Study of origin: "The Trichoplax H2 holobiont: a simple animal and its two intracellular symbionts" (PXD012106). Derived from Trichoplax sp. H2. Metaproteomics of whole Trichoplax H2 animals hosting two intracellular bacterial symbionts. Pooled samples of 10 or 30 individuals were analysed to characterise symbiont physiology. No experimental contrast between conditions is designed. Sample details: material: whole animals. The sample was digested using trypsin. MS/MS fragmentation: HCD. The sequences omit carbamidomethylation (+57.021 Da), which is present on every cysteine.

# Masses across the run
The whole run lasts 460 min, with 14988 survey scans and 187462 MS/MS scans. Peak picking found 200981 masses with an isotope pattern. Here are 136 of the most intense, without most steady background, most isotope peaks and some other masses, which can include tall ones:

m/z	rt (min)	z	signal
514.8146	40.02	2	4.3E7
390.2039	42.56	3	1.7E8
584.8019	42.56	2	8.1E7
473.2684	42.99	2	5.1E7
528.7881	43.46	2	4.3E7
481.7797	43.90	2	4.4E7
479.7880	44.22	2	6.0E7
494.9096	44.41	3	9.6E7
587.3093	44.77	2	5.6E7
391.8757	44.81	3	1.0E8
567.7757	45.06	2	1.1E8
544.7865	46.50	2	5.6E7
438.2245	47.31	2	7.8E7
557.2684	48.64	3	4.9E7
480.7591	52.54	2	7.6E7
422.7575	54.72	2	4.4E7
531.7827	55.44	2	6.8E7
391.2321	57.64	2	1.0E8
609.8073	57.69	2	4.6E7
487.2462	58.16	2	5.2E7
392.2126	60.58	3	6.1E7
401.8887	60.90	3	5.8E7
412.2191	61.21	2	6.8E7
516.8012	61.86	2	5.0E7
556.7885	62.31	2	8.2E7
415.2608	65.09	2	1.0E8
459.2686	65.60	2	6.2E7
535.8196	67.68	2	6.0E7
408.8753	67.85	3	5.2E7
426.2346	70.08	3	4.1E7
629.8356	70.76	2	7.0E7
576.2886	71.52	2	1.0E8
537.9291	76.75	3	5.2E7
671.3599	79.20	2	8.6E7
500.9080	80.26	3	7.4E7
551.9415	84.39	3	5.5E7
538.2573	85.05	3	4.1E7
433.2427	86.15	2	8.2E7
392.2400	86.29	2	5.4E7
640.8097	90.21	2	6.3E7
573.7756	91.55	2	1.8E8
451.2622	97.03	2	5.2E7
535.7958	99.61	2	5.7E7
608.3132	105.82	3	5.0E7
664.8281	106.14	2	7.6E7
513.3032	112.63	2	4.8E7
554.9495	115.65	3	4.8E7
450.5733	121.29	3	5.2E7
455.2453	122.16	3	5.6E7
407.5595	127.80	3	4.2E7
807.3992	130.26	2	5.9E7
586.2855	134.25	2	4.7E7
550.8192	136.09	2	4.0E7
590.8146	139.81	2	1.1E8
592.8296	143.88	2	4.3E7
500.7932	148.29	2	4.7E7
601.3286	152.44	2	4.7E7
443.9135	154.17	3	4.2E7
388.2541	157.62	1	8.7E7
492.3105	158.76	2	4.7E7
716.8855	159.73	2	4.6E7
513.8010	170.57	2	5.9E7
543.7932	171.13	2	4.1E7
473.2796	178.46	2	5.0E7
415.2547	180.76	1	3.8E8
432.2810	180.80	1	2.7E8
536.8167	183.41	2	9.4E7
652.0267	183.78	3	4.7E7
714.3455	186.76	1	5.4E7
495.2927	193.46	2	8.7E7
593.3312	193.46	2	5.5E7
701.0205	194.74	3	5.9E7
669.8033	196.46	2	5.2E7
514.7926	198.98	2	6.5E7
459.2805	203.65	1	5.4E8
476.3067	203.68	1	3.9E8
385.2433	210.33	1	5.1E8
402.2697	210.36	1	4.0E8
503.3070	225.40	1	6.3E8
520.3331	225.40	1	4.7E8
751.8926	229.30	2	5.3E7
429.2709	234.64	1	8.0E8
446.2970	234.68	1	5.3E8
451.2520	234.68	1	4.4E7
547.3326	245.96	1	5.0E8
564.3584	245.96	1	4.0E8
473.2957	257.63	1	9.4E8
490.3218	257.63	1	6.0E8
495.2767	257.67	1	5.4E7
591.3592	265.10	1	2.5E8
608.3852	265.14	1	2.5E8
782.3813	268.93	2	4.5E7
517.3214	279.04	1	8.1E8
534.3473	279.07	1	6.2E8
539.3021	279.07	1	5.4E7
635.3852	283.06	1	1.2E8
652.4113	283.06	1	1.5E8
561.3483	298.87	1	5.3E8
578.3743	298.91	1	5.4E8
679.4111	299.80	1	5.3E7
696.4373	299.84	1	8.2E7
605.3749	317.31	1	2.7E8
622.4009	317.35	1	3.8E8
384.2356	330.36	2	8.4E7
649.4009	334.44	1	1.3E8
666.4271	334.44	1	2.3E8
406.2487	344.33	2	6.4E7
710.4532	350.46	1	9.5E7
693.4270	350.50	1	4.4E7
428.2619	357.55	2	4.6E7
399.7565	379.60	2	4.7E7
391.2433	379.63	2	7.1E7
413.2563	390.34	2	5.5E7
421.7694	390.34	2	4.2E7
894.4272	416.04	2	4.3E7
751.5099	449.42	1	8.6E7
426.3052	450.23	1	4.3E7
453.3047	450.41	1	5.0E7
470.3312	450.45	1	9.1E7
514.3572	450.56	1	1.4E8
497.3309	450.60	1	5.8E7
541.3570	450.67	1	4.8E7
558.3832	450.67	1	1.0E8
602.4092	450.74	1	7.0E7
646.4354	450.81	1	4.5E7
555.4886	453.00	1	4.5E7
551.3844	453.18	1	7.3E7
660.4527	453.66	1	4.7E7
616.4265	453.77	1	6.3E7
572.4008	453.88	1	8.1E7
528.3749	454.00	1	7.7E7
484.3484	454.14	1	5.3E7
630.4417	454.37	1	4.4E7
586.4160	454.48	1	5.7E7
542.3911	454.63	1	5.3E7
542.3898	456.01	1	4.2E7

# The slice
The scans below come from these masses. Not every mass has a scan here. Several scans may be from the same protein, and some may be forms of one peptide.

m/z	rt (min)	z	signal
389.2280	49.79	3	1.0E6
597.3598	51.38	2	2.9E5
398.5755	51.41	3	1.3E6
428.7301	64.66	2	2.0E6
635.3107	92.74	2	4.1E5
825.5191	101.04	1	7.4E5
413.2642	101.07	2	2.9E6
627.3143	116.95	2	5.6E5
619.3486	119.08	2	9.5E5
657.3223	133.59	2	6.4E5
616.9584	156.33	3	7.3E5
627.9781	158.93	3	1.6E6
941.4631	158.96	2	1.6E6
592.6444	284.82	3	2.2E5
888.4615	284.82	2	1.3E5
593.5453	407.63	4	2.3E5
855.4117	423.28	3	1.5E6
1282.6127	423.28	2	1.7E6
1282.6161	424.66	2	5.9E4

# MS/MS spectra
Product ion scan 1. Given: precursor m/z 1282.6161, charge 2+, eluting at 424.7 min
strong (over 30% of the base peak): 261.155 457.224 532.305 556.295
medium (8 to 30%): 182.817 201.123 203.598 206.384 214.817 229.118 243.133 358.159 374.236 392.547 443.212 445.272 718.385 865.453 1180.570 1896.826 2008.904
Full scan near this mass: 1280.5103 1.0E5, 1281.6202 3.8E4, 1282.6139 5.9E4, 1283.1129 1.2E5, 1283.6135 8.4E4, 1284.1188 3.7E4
Best match: VDIEVINEDDELEWFWSALGGK [highly likely, 90%]
Peak annotations: 261.155 y3 | 374.236 y4 | 445.272 y5 | 532.305 y6 | 718.385 y7 | 865.453 y8 | 1180.570 y10 | 2008.904 y17 | 457.224 b4 | 556.295 b5 | 201.123 internal-DI-CO | 229.118 internal-DI | 243.133 internal-IE | 358.159 internal-DIE

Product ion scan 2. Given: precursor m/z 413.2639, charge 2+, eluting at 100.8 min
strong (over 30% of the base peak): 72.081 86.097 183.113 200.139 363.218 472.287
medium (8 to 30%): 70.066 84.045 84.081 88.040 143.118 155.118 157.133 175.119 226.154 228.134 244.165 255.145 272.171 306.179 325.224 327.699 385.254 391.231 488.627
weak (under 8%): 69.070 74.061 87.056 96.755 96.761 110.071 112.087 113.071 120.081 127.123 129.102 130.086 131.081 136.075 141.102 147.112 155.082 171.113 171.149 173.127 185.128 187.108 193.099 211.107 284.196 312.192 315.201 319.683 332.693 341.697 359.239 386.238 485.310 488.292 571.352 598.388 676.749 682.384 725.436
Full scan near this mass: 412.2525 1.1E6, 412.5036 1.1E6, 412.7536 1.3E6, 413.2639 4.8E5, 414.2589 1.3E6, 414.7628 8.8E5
Best match: NILVAAPK [highly likely, 95%]
Peak annotations: 147.112 y1 | 244.165 y2 | 315.201 y3 | 386.238 y4 | 485.310 y5 | 598.388 y6 | 228.134 b2 | 129.102 y1-H2O | 130.086 y1-NH3 | 226.154 y2-H2O | 211.107 b2-NH3 | 87.056 a1 | 200.139 a2 | 143.118 internal-VA-CO | 171.113 internal-VA | 284.196 internal-LVA | 70.066 imm. P | 72.081 imm. V | 84.081 imm. K-NH3 | 86.097 imm. L/I

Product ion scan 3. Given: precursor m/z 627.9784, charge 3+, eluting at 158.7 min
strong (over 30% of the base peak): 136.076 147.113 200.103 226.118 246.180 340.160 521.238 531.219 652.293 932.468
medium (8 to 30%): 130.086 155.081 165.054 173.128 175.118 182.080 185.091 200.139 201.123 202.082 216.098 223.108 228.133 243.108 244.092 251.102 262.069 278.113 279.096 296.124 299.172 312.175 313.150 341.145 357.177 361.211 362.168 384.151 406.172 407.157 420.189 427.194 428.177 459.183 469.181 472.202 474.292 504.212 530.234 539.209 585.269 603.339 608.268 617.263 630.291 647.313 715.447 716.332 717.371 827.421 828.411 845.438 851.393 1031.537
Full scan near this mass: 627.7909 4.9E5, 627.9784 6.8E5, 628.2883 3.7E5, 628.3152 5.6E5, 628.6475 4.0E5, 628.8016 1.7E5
Best match: YSSSNIAQVSQNEIDVK [almost certain, 99%]
Peak annotations: 147.113 y1 | 246.180 y2 | 361.211 y3 | 474.292 y4 | 603.339 y5 | 717.371 y6 | 845.438 y7 | 932.468 y8 | 1031.537 y9 | 251.102 b2 | 539.209 b5 | 652.293 b6 | 851.393 b8 | 130.086 y1-NH3 | 827.421 y7-H2O | 828.411 y7-NH3 | 407.157 b4-H2O | 223.108 a2 | 299.172 internal-NIA | 357.177 internal-NEI | 459.183 internal-SQNE | 472.202 internal-NEID | 136.076 imm. Y

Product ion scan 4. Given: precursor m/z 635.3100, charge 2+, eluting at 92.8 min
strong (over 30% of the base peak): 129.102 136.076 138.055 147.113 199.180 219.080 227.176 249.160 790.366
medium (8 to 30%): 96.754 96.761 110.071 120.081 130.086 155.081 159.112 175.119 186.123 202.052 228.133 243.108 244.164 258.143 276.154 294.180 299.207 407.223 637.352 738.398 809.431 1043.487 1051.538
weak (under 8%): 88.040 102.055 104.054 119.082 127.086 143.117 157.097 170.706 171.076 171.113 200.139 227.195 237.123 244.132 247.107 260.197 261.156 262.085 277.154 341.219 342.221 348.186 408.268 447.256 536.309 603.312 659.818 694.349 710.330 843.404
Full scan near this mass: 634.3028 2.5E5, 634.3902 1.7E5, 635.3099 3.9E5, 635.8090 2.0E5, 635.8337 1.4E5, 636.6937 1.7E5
Best match: AM[+15.9949]NQATTFIEK [almost certain, 99%]
Peak annotations: 147.113 y1 | 276.154 y2 | 536.309 y4 | 637.352 y5 | 738.398 y6 | 809.431 y7 | 1051.538 y9 | 219.080 b2 | 129.102 y1-H2O | 130.086 y1-NH3 | 258.143 y2-H2O | 155.081 b2-CH4SO | 603.312 prec-CH4SO++ | 102.055 imm. E | 104.054 imm. M | 120.081 imm. F

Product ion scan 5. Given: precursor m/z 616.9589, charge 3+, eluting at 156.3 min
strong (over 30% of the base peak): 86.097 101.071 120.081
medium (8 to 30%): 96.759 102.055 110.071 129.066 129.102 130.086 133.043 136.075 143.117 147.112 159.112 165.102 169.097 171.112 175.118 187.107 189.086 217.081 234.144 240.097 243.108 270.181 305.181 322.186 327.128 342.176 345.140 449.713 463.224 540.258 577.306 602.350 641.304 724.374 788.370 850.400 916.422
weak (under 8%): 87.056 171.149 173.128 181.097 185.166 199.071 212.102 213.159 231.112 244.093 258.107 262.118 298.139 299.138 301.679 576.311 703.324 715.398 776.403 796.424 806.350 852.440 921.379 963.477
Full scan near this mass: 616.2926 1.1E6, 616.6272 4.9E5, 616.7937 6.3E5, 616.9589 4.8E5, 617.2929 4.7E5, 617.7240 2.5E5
Best match: NQVLSAESVDDDISSNR [highly likely, 90%]
Peak annotations: 175.118 y1 | 463.224 y4 | 576.311 y5 | 921.379 y8 | 243.108 b2 | 342.176 b3 | 87.056 a1 | 86.097 imm. L/I | 101.071 imm. Q | 102.055 imm. E

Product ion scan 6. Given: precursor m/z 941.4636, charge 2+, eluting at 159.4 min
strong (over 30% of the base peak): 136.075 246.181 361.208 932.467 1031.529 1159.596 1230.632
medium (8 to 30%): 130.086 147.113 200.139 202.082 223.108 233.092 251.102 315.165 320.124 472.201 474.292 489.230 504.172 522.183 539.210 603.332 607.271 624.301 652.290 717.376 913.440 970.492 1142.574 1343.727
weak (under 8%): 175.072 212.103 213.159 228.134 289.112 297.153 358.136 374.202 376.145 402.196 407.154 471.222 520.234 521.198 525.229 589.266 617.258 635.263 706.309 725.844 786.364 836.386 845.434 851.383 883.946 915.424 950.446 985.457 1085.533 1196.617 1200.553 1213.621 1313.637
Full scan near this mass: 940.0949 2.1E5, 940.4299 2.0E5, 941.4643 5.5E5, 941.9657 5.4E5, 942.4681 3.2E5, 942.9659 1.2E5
The same neutral mass as scan 3, at another charge. Recurring here: that scan's y2, y3, y4, y5, y6, y7, y8 and y9.
Best match: YSSSNIAQVSQNEIDVK [almost certain, 99%]
Peak annotations: 147.113 y1 | 246.181 y2 | 361.208 y3 | 474.292 y4 | 603.332 y5 | 717.376 y6 | 845.434 y7 | 932.467 y8 | 1031.529 y9 | 1159.596 y10 | 1230.632 y11 | 1343.727 y12 | 251.102 b2 | 539.210 b5 | 652.290 b6 | 851.383 b8 | 950.446 b9 | 130.086 y1-NH3 | 1142.574 y10-NH3 | 233.092 b2-H2O | 320.124 b3-H2O | 407.154 b4-H2O | 521.198 b5-H2O | 522.183 b5-NH3 | 635.263 b6-NH3 | 706.309 b7-NH3 | 223.108 a2 | 624.301 a6 | 175.072 internal-SS | 200.139 internal-NI-CO | 202.082 internal-SN | 228.134 internal-NI | 289.112 internal-SSN | 297.153 internal-SNI-H2O | 315.165 internal-SNI | 376.145 internal-SSSN | 402.196 internal-SSNI | 472.201 internal-NEID | 136.075 imm. Y

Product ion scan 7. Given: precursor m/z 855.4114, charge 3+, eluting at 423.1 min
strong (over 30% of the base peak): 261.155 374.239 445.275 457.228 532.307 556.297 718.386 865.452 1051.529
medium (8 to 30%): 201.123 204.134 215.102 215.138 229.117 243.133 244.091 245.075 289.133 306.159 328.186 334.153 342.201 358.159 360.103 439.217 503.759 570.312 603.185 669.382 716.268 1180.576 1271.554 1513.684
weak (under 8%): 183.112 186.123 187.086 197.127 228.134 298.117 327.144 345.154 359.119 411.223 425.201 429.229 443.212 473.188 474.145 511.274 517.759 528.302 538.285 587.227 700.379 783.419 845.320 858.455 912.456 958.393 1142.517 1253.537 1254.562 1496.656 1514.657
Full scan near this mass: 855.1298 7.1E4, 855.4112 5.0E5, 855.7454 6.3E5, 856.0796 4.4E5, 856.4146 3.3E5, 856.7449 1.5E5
Same neutral mass as scan 1, in a different charge state, but 2 min earlier. Recurring here: that scan's b5, y3, y4, y5, y6, y7, y8 and y10.
Best match: VDIEVINEDDELEWFWSALGGK [almost certain, 99%]
Peak annotations: 204.134 y2 | 261.155 y3 | 374.239 y4 | 445.275 y5 | 532.307 y6 | 718.386 y7 | 865.452 y8 | 1051.529 y9 | 1180.576 y10 | 215.102 b2 | 328.186 b3 | 457.228 b4 | 556.297 b5 | 669.382 b6 | 783.419 b7 | 912.456 b8 | 1142.517 b10 | 1271.554 b11 | 1513.684 b13 | 186.123 y2-H2O | 700.379 y7-H2O | 517.759 y9-NH3++ | 439.217 b4-H2O | 538.285 b5-H2O | 1496.656 b13-NH3 | 528.302 a5 | 201.123 internal-DI-CO | 215.138 internal-IE-CO | 228.134 internal-IN | 229.117 internal-DI | 243.133 internal-IE | 244.091 internal-NE | 245.075 internal-ED | 306.159 internal-WF-CO | 327.144 internal-WSA-H2O | 334.153 internal-WF | 342.201 internal-IEV | 345.154 internal-WSA | 358.159 internal-DIE | 359.119 internal-NED | 360.103 internal-EDD | 473.188 internal-DDEL | 474.145 internal-NEDD

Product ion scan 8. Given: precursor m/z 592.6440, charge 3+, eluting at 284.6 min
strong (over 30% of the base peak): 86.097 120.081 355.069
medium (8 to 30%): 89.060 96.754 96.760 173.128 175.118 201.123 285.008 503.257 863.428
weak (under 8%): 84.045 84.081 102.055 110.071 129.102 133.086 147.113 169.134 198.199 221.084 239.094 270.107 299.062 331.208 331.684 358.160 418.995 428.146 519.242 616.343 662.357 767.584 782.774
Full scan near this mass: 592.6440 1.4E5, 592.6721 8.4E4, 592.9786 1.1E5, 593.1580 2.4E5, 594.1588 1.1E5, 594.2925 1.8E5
Best match: TVELDELLGGSPVQYR [highly likely, 90%]
Peak annotations: 175.118 y1 | 662.357 y5 | 331.684 y5++ | 863.428 y8 | 201.123 b2 | 173.128 a2 | 358.160 internal-ELD | 84.045 imm. E-H2O | 86.097 imm. L/I | 102.055 imm. E

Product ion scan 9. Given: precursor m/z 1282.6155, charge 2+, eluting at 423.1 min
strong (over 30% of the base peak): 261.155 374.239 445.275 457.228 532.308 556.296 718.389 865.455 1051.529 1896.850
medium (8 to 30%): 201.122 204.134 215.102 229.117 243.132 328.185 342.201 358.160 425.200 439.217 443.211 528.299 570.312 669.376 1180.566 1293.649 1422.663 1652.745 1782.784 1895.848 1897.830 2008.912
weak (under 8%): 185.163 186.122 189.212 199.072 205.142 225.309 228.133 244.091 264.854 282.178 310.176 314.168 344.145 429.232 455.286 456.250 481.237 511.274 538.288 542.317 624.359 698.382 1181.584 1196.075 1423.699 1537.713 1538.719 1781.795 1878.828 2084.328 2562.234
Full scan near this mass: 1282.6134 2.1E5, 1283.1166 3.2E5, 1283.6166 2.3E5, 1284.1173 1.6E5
Same precursor as scan 1, but 2 min earlier. The peaks in common include scan 1's y3, y4, y5, y6, y7, y8, y10 and y17.
Best match: VDIEVINEDDELEWFWSALGGK [almost certain, 99%]
Peak annotations: 204.134 y2 | 261.155 y3 | 374.239 y4 | 445.275 y5 | 532.308 y6 | 718.389 y7 | 865.455 y8 | 1051.529 y9 | 1180.566 y10 | 1293.649 y11 | 1537.713 y13 | 1652.745 y14 | 1781.795 y15 | 1895.848 y16 | 2008.912 y17 | 215.102 b2 | 328.185 b3 | 457.228 b4 | 556.296 b5 | 669.376 b6 | 186.122 y2-H2O | 1878.828 y16-NH3 | 310.176 b3-H2O | 439.217 b4-H2O | 538.288 b5-H2O | 429.232 a4 | 528.299 a5 | 201.122 internal-DI-CO | 228.133 internal-IN | 229.117 internal-DI | 243.132 internal-IE | 244.091 internal-NE | 342.201 internal-IEV | 358.160 internal-DIE | 455.286 internal-IEVI | 1538.719 y13 13C | 1782.784 y15 13C | 1896.850 y16 13C

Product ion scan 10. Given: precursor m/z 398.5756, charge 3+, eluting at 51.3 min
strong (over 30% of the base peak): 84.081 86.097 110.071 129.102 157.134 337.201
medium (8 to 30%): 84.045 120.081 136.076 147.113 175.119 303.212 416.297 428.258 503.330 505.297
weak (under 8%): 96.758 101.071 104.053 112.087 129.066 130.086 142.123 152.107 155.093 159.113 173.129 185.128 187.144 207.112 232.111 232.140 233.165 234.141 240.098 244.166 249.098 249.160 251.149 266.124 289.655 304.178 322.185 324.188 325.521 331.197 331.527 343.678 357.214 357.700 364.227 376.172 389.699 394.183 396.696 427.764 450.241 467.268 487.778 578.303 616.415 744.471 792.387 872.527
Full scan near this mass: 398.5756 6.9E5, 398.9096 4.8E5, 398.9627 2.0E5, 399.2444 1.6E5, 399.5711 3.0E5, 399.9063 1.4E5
Best match: ALHQQLSLKR [almost certain, 99%]
Peak annotations: 175.119 y1 | 303.212 y2 | 416.297 y3 | 503.330 y4 | 616.415 y5 | 744.471 y6 | 872.527 y7 | 505.297 y8++ | 337.201 y8+++ | 185.128 b2 | 322.185 b3 | 450.241 b4 | 578.303 b5 | 289.655 b5++ | 364.227 y6-NH3++ | 427.764 y7-H2O++ | 428.258 y7-NH3++ | 304.178 b3-H2O | 157.134 a2 | 251.149 internal-LH | 266.124 internal-HQ | 394.183 internal-HQQ | 84.045 imm. Q-NH3 | 84.081 imm. K-NH3 | 86.097 imm. L/I | 101.071 imm. Q | 110.071 imm. H | 112.087 imm. R-NH3

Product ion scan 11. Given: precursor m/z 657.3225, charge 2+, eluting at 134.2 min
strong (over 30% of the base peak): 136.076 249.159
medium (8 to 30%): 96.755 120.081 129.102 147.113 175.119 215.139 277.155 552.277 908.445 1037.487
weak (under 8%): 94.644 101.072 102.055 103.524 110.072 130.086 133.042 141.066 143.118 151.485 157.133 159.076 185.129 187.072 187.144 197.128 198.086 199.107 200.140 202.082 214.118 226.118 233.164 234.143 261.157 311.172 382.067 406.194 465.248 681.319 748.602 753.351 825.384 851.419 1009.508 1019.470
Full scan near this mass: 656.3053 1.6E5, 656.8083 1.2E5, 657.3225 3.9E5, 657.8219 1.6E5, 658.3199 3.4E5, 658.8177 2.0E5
Best match: YIEGGIESGFNK [almost certain, 99%]
Peak annotations: 147.113 y1 | 261.157 y2 | 465.248 y4 | 552.277 y5 | 681.319 y6 | 851.419 y8 | 908.445 y9 | 1037.487 y10 | 277.155 b2 | 406.194 b3 | 129.102 y1-H2O | 130.086 y1-NH3 | 1019.470 y10-H2O | 249.159 a2 | 159.076 internal-EG-CO | 187.072 internal-EG | 102.055 imm. E | 120.081 imm. F | 136.076 imm. Y

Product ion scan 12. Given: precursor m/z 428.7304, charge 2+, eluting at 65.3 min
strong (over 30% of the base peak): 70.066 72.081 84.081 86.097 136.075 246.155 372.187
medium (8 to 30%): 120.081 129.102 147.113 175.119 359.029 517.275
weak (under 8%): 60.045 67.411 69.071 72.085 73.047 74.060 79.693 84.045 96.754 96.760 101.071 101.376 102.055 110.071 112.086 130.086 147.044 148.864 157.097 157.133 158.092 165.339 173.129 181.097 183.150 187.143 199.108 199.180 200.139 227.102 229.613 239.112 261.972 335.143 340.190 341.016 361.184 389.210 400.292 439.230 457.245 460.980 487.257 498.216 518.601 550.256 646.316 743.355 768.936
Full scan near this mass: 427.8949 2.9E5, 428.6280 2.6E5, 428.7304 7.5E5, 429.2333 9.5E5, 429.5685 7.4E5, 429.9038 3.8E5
Best match: LPEGVDAR [almost certain, 99%]
Peak annotations: 175.119 y1 | 246.155 y2 | 361.184 y3 | 517.275 y5 | 646.316 y6 | 743.355 y7 | 372.187 y7++ | 340.190 b3 | 158.092 y1-NH3 | 183.150 a2 | 129.102 internal-GV-CO | 157.097 internal-GV | 199.108 internal-PE-CO | 227.102 internal-PE | 498.216 internal-PEGVD | 70.066 imm. P | 72.081 imm. V | 84.045 imm. E-H2O | 86.097 imm. L/I | 102.055 imm. E | 112.086 imm. R-NH3

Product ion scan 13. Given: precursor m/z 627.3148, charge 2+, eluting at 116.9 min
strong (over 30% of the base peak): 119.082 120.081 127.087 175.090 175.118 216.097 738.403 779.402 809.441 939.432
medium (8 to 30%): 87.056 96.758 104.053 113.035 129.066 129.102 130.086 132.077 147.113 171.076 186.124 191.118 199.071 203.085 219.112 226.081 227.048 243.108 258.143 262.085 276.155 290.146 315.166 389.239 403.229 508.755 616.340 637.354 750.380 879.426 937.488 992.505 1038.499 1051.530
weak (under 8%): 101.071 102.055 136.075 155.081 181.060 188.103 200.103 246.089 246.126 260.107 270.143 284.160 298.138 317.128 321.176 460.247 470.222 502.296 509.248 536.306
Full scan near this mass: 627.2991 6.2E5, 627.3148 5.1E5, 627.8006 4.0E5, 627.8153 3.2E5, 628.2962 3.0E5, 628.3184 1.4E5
Relative to scan 4, the neutral mass is about 15.99 Da lighter. Recurring here: scan 4's y1, y2, y4, y5, y6, y7 and y9. Shifted by that mass: scan 4's b2 to 203.085.
Best match: AMNQATTFIEK [almost certain, 99%]
Peak annotations: 147.113 y1 | 276.155 y2 | 389.239 y3 | 536.306 y4 | 637.354 y5 | 738.403 y6 | 809.441 y7 | 1051.530 y9 | 203.085 b2 | 317.128 b3 | 129.102 y1-H2O | 130.086 y1-NH3 | 258.143 y2-H2O | 460.247 y8-H2O++ | 175.090 a2 | 87.056 imm. N | 101.071 imm. Q | 102.055 imm. E | 104.053 imm. M | 120.081 imm. F
Looks chimeric with: TNVCYNVIDR [z=2] - 175.118 y1 | 216.097 b2 | 290.146 y2 | 315.166 b3 | 403.229 y3 | 502.296 y4 | 616.340 y5 | 779.402 y6 | 939.432 y7 | 1038.499 y8

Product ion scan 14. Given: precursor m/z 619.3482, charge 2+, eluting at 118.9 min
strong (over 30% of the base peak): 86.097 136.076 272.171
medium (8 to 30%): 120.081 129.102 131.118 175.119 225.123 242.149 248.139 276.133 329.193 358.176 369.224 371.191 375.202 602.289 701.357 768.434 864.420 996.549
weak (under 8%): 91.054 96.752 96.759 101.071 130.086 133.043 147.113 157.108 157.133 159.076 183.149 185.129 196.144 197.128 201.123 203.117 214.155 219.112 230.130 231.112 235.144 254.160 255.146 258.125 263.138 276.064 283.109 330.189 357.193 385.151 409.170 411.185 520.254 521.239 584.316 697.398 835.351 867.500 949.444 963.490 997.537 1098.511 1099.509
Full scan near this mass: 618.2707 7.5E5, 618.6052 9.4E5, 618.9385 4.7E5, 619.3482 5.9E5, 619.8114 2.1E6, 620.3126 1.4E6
Best match: LQEVALSQPPR [almost certain, 99%]
Peak annotations: 175.119 y1 | 272.171 y2 | 369.224 y3 | 584.316 y5 | 697.398 y6 | 768.434 y7 | 867.500 y8 | 996.549 y9 | 242.149 b2 | 371.191 b3 | 157.108 y1-H2O | 254.160 y2-H2O | 255.146 y2-NH3 | 225.123 b2-NH3 | 214.155 a2 | 157.133 internal-AL-CO | 185.129 internal-AL | 201.123 internal-LS | 86.097 imm. L/I | 101.071 imm. Q
Looks chimeric with: QFVYVSQDPR [z=2] - 276.133 b2 | 375.202 b3 | 602.289 y5 | 701.357 y6 | 864.420 y7 | 963.490 y8

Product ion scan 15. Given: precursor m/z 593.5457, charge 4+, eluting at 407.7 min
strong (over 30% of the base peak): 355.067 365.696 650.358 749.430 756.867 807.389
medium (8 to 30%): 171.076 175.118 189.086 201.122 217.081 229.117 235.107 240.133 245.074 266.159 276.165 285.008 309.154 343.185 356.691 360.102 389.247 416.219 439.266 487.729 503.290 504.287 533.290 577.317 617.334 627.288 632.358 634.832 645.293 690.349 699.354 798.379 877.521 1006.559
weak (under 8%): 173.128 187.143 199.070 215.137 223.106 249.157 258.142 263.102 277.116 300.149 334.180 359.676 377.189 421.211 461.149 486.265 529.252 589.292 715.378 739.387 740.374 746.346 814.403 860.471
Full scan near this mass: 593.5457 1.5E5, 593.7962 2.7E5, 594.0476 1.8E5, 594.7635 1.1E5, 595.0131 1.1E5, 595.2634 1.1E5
Best match: HKESYLTDEDFEKVFNITR [almost certain, 99%]
Peak annotations: 175.118 y1 | 276.165 y2 | 389.247 y3 | 503.290 y4 | 650.358 y5 | 749.430 y6 | 877.521 y7 | 439.266 y7++ | 1006.559 y8 | 577.317 y9++ | 634.832 y10++ | 699.354 y11++ | 756.867 y12++ | 807.389 y13++ | 266.159 b2 | 645.293 b5 | 487.729 b8++ | 486.265 y4-NH3 | 690.349 y11-H2O++ | 798.379 y13-H2O++ | 377.189 b3-H2O | 627.288 b5-H2O | 740.374 b6-H2O | 421.211 b7-H2O++ | 187.143 internal-LT-CO | 189.086 internal-ES-CO | 199.070 internal-ES-H2O | 215.137 internal-LT | 217.081 internal-ES | 235.107 internal-DF-CO | 240.133 internal-KE-H2O | 245.074 internal-DE | 258.142 internal-KE | 263.102 internal-DF | 277.116 internal-FE | 360.102 internal-DED | 461.149 internal-TDED

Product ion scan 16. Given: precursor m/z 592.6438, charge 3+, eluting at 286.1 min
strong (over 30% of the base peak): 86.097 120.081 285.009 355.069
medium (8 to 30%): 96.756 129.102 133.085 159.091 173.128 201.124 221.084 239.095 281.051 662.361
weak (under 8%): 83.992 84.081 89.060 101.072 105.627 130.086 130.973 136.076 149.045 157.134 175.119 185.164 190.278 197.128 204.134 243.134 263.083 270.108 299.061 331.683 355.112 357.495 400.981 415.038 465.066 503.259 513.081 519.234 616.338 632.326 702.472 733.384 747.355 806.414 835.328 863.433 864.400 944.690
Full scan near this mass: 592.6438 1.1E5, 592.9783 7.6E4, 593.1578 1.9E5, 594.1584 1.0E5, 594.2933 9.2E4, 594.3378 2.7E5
Same precursor as scan 8. Recurring here: that scan's b2, y1, y5, y5++ and y8.
Best match: TVELDELLGGSPVQYR [highly likely, 90%]
Peak annotations: 175.119 y1 | 662.361 y5 | 331.683 y5++ | 806.414 y7 | 863.433 y8 | 201.124 b2 | 173.128 a2 | 86.097 imm. L/I | 101.072 imm. Q | 136.076 imm. Y

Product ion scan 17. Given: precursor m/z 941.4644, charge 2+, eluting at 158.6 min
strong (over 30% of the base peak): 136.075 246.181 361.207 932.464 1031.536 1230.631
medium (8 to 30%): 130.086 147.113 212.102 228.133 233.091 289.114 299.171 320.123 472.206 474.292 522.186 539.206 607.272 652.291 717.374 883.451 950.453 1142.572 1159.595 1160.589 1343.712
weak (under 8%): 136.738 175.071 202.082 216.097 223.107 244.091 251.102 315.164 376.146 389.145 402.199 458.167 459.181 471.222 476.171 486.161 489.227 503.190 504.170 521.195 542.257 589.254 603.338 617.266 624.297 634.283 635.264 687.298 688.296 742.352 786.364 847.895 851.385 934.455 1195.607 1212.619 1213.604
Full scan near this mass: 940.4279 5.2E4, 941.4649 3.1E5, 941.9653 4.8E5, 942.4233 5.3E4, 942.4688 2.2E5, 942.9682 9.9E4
Same neutral mass as scan 3, in a different charge state and at about the same time. Recurring here: scan 3's y1, y2, y3, y4, y5, y6, y8 and y9.
Best match: YSSSNIAQVSQNEIDVK [almost certain, 99%]
Peak annotations: 147.113 y1 | 246.181 y2 | 361.207 y3 | 474.292 y4 | 603.338 y5 | 717.374 y6 | 932.464 y8 | 1031.536 y9 | 1159.595 y10 | 1230.631 y11 | 1343.712 y12 | 251.102 b2 | 539.206 b5 | 652.291 b6 | 851.385 b8 | 950.453 b9 | 130.086 y1-NH3 | 1142.572 y10-NH3 | 1212.619 y11-H2O | 1213.604 y11-NH3 | 233.091 b2-H2O | 320.123 b3-H2O | 521.195 b5-H2O | 522.186 b5-NH3 | 634.283 b6-H2O | 635.264 b6-NH3 | 223.107 a2 | 624.297 a6 | 175.071 internal-SS | 202.082 internal-SN | 216.097 internal-SQ | 228.133 internal-NI | 244.091 internal-NE | 289.114 internal-SSN | 299.171 internal-NIA | 315.164 internal-SNI | 376.146 internal-SSSN | 402.199 internal-SSNI | 459.181 internal-SQNE | 472.206 internal-NEID | 136.075 imm. Y | 1160.589 y10 13C

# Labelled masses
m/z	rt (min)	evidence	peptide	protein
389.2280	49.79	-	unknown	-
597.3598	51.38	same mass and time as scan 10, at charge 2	ALHQQLSLKR	HP domain-containing protein (B3S5C6)
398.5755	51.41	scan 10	ALHQQLSLKR	HP domain-containing protein (B3S5C6)
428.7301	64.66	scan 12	LPEGVDAR	HP domain-containing protein (B3S5C6)
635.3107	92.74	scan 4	AM[+15.9949]NQATTFIEK	HP domain-containing protein (B3S5C6)
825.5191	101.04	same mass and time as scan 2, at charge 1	NILVAAPK	HP domain-containing protein (B3S5C6)
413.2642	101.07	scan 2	NILVAAPK	HP domain-containing protein (B3S5C6)
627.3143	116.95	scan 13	AMNQATTFIEK	HP domain-containing protein (B3S5C6)
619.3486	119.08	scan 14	LQEVALSQPPR	HP domain-containing protein (B3S5C6)
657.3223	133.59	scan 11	YIEGGIESGFNK	HP domain-containing protein (B3S5C6)
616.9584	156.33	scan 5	NQVLSAESVDDDISSNR	HP domain-containing protein (B3S5C6)
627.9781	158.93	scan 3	YSSSNIAQVSQNEIDVK	HP domain-containing protein (B3S5C6)
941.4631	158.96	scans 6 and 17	YSSSNIAQVSQNEIDVK	HP domain-containing protein (B3S5C6)
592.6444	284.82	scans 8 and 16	TVELDELLGGSPVQYR	HP domain-containing protein (B3S5C6)
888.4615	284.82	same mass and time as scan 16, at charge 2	TVELDELLGGSPVQYR	HP domain-containing protein (B3S5C6)
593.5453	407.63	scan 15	HKESYLTDEDFEKVFNITR	HP domain-containing protein (B3S5C6)
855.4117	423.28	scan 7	VDIEVINEDDELEWFWSALGGK	HP domain-containing protein (B3S5C6)
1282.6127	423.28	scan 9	VDIEVINEDDELEWFWSALGGK	HP domain-containing protein (B3S5C6)
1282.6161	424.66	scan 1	VDIEVINEDDELEWFWSALGGK	HP domain-containing protein (B3S5C6)

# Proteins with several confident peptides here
- Scans 1, 2, 3, 4, 5, 6, 7, 8, 9, 10, 11, 12, 13, 14, 15, 16 and 17: 11 peptides of HP domain-containing protein (TRIADDRAFT_29447, B3S5C6, Trichoplax adhaerens). These scans cover residues 78-93, 113-124, 226-242, 302-312, 344-378, 568-589, 598-608 and 751-777 of its 798 residues.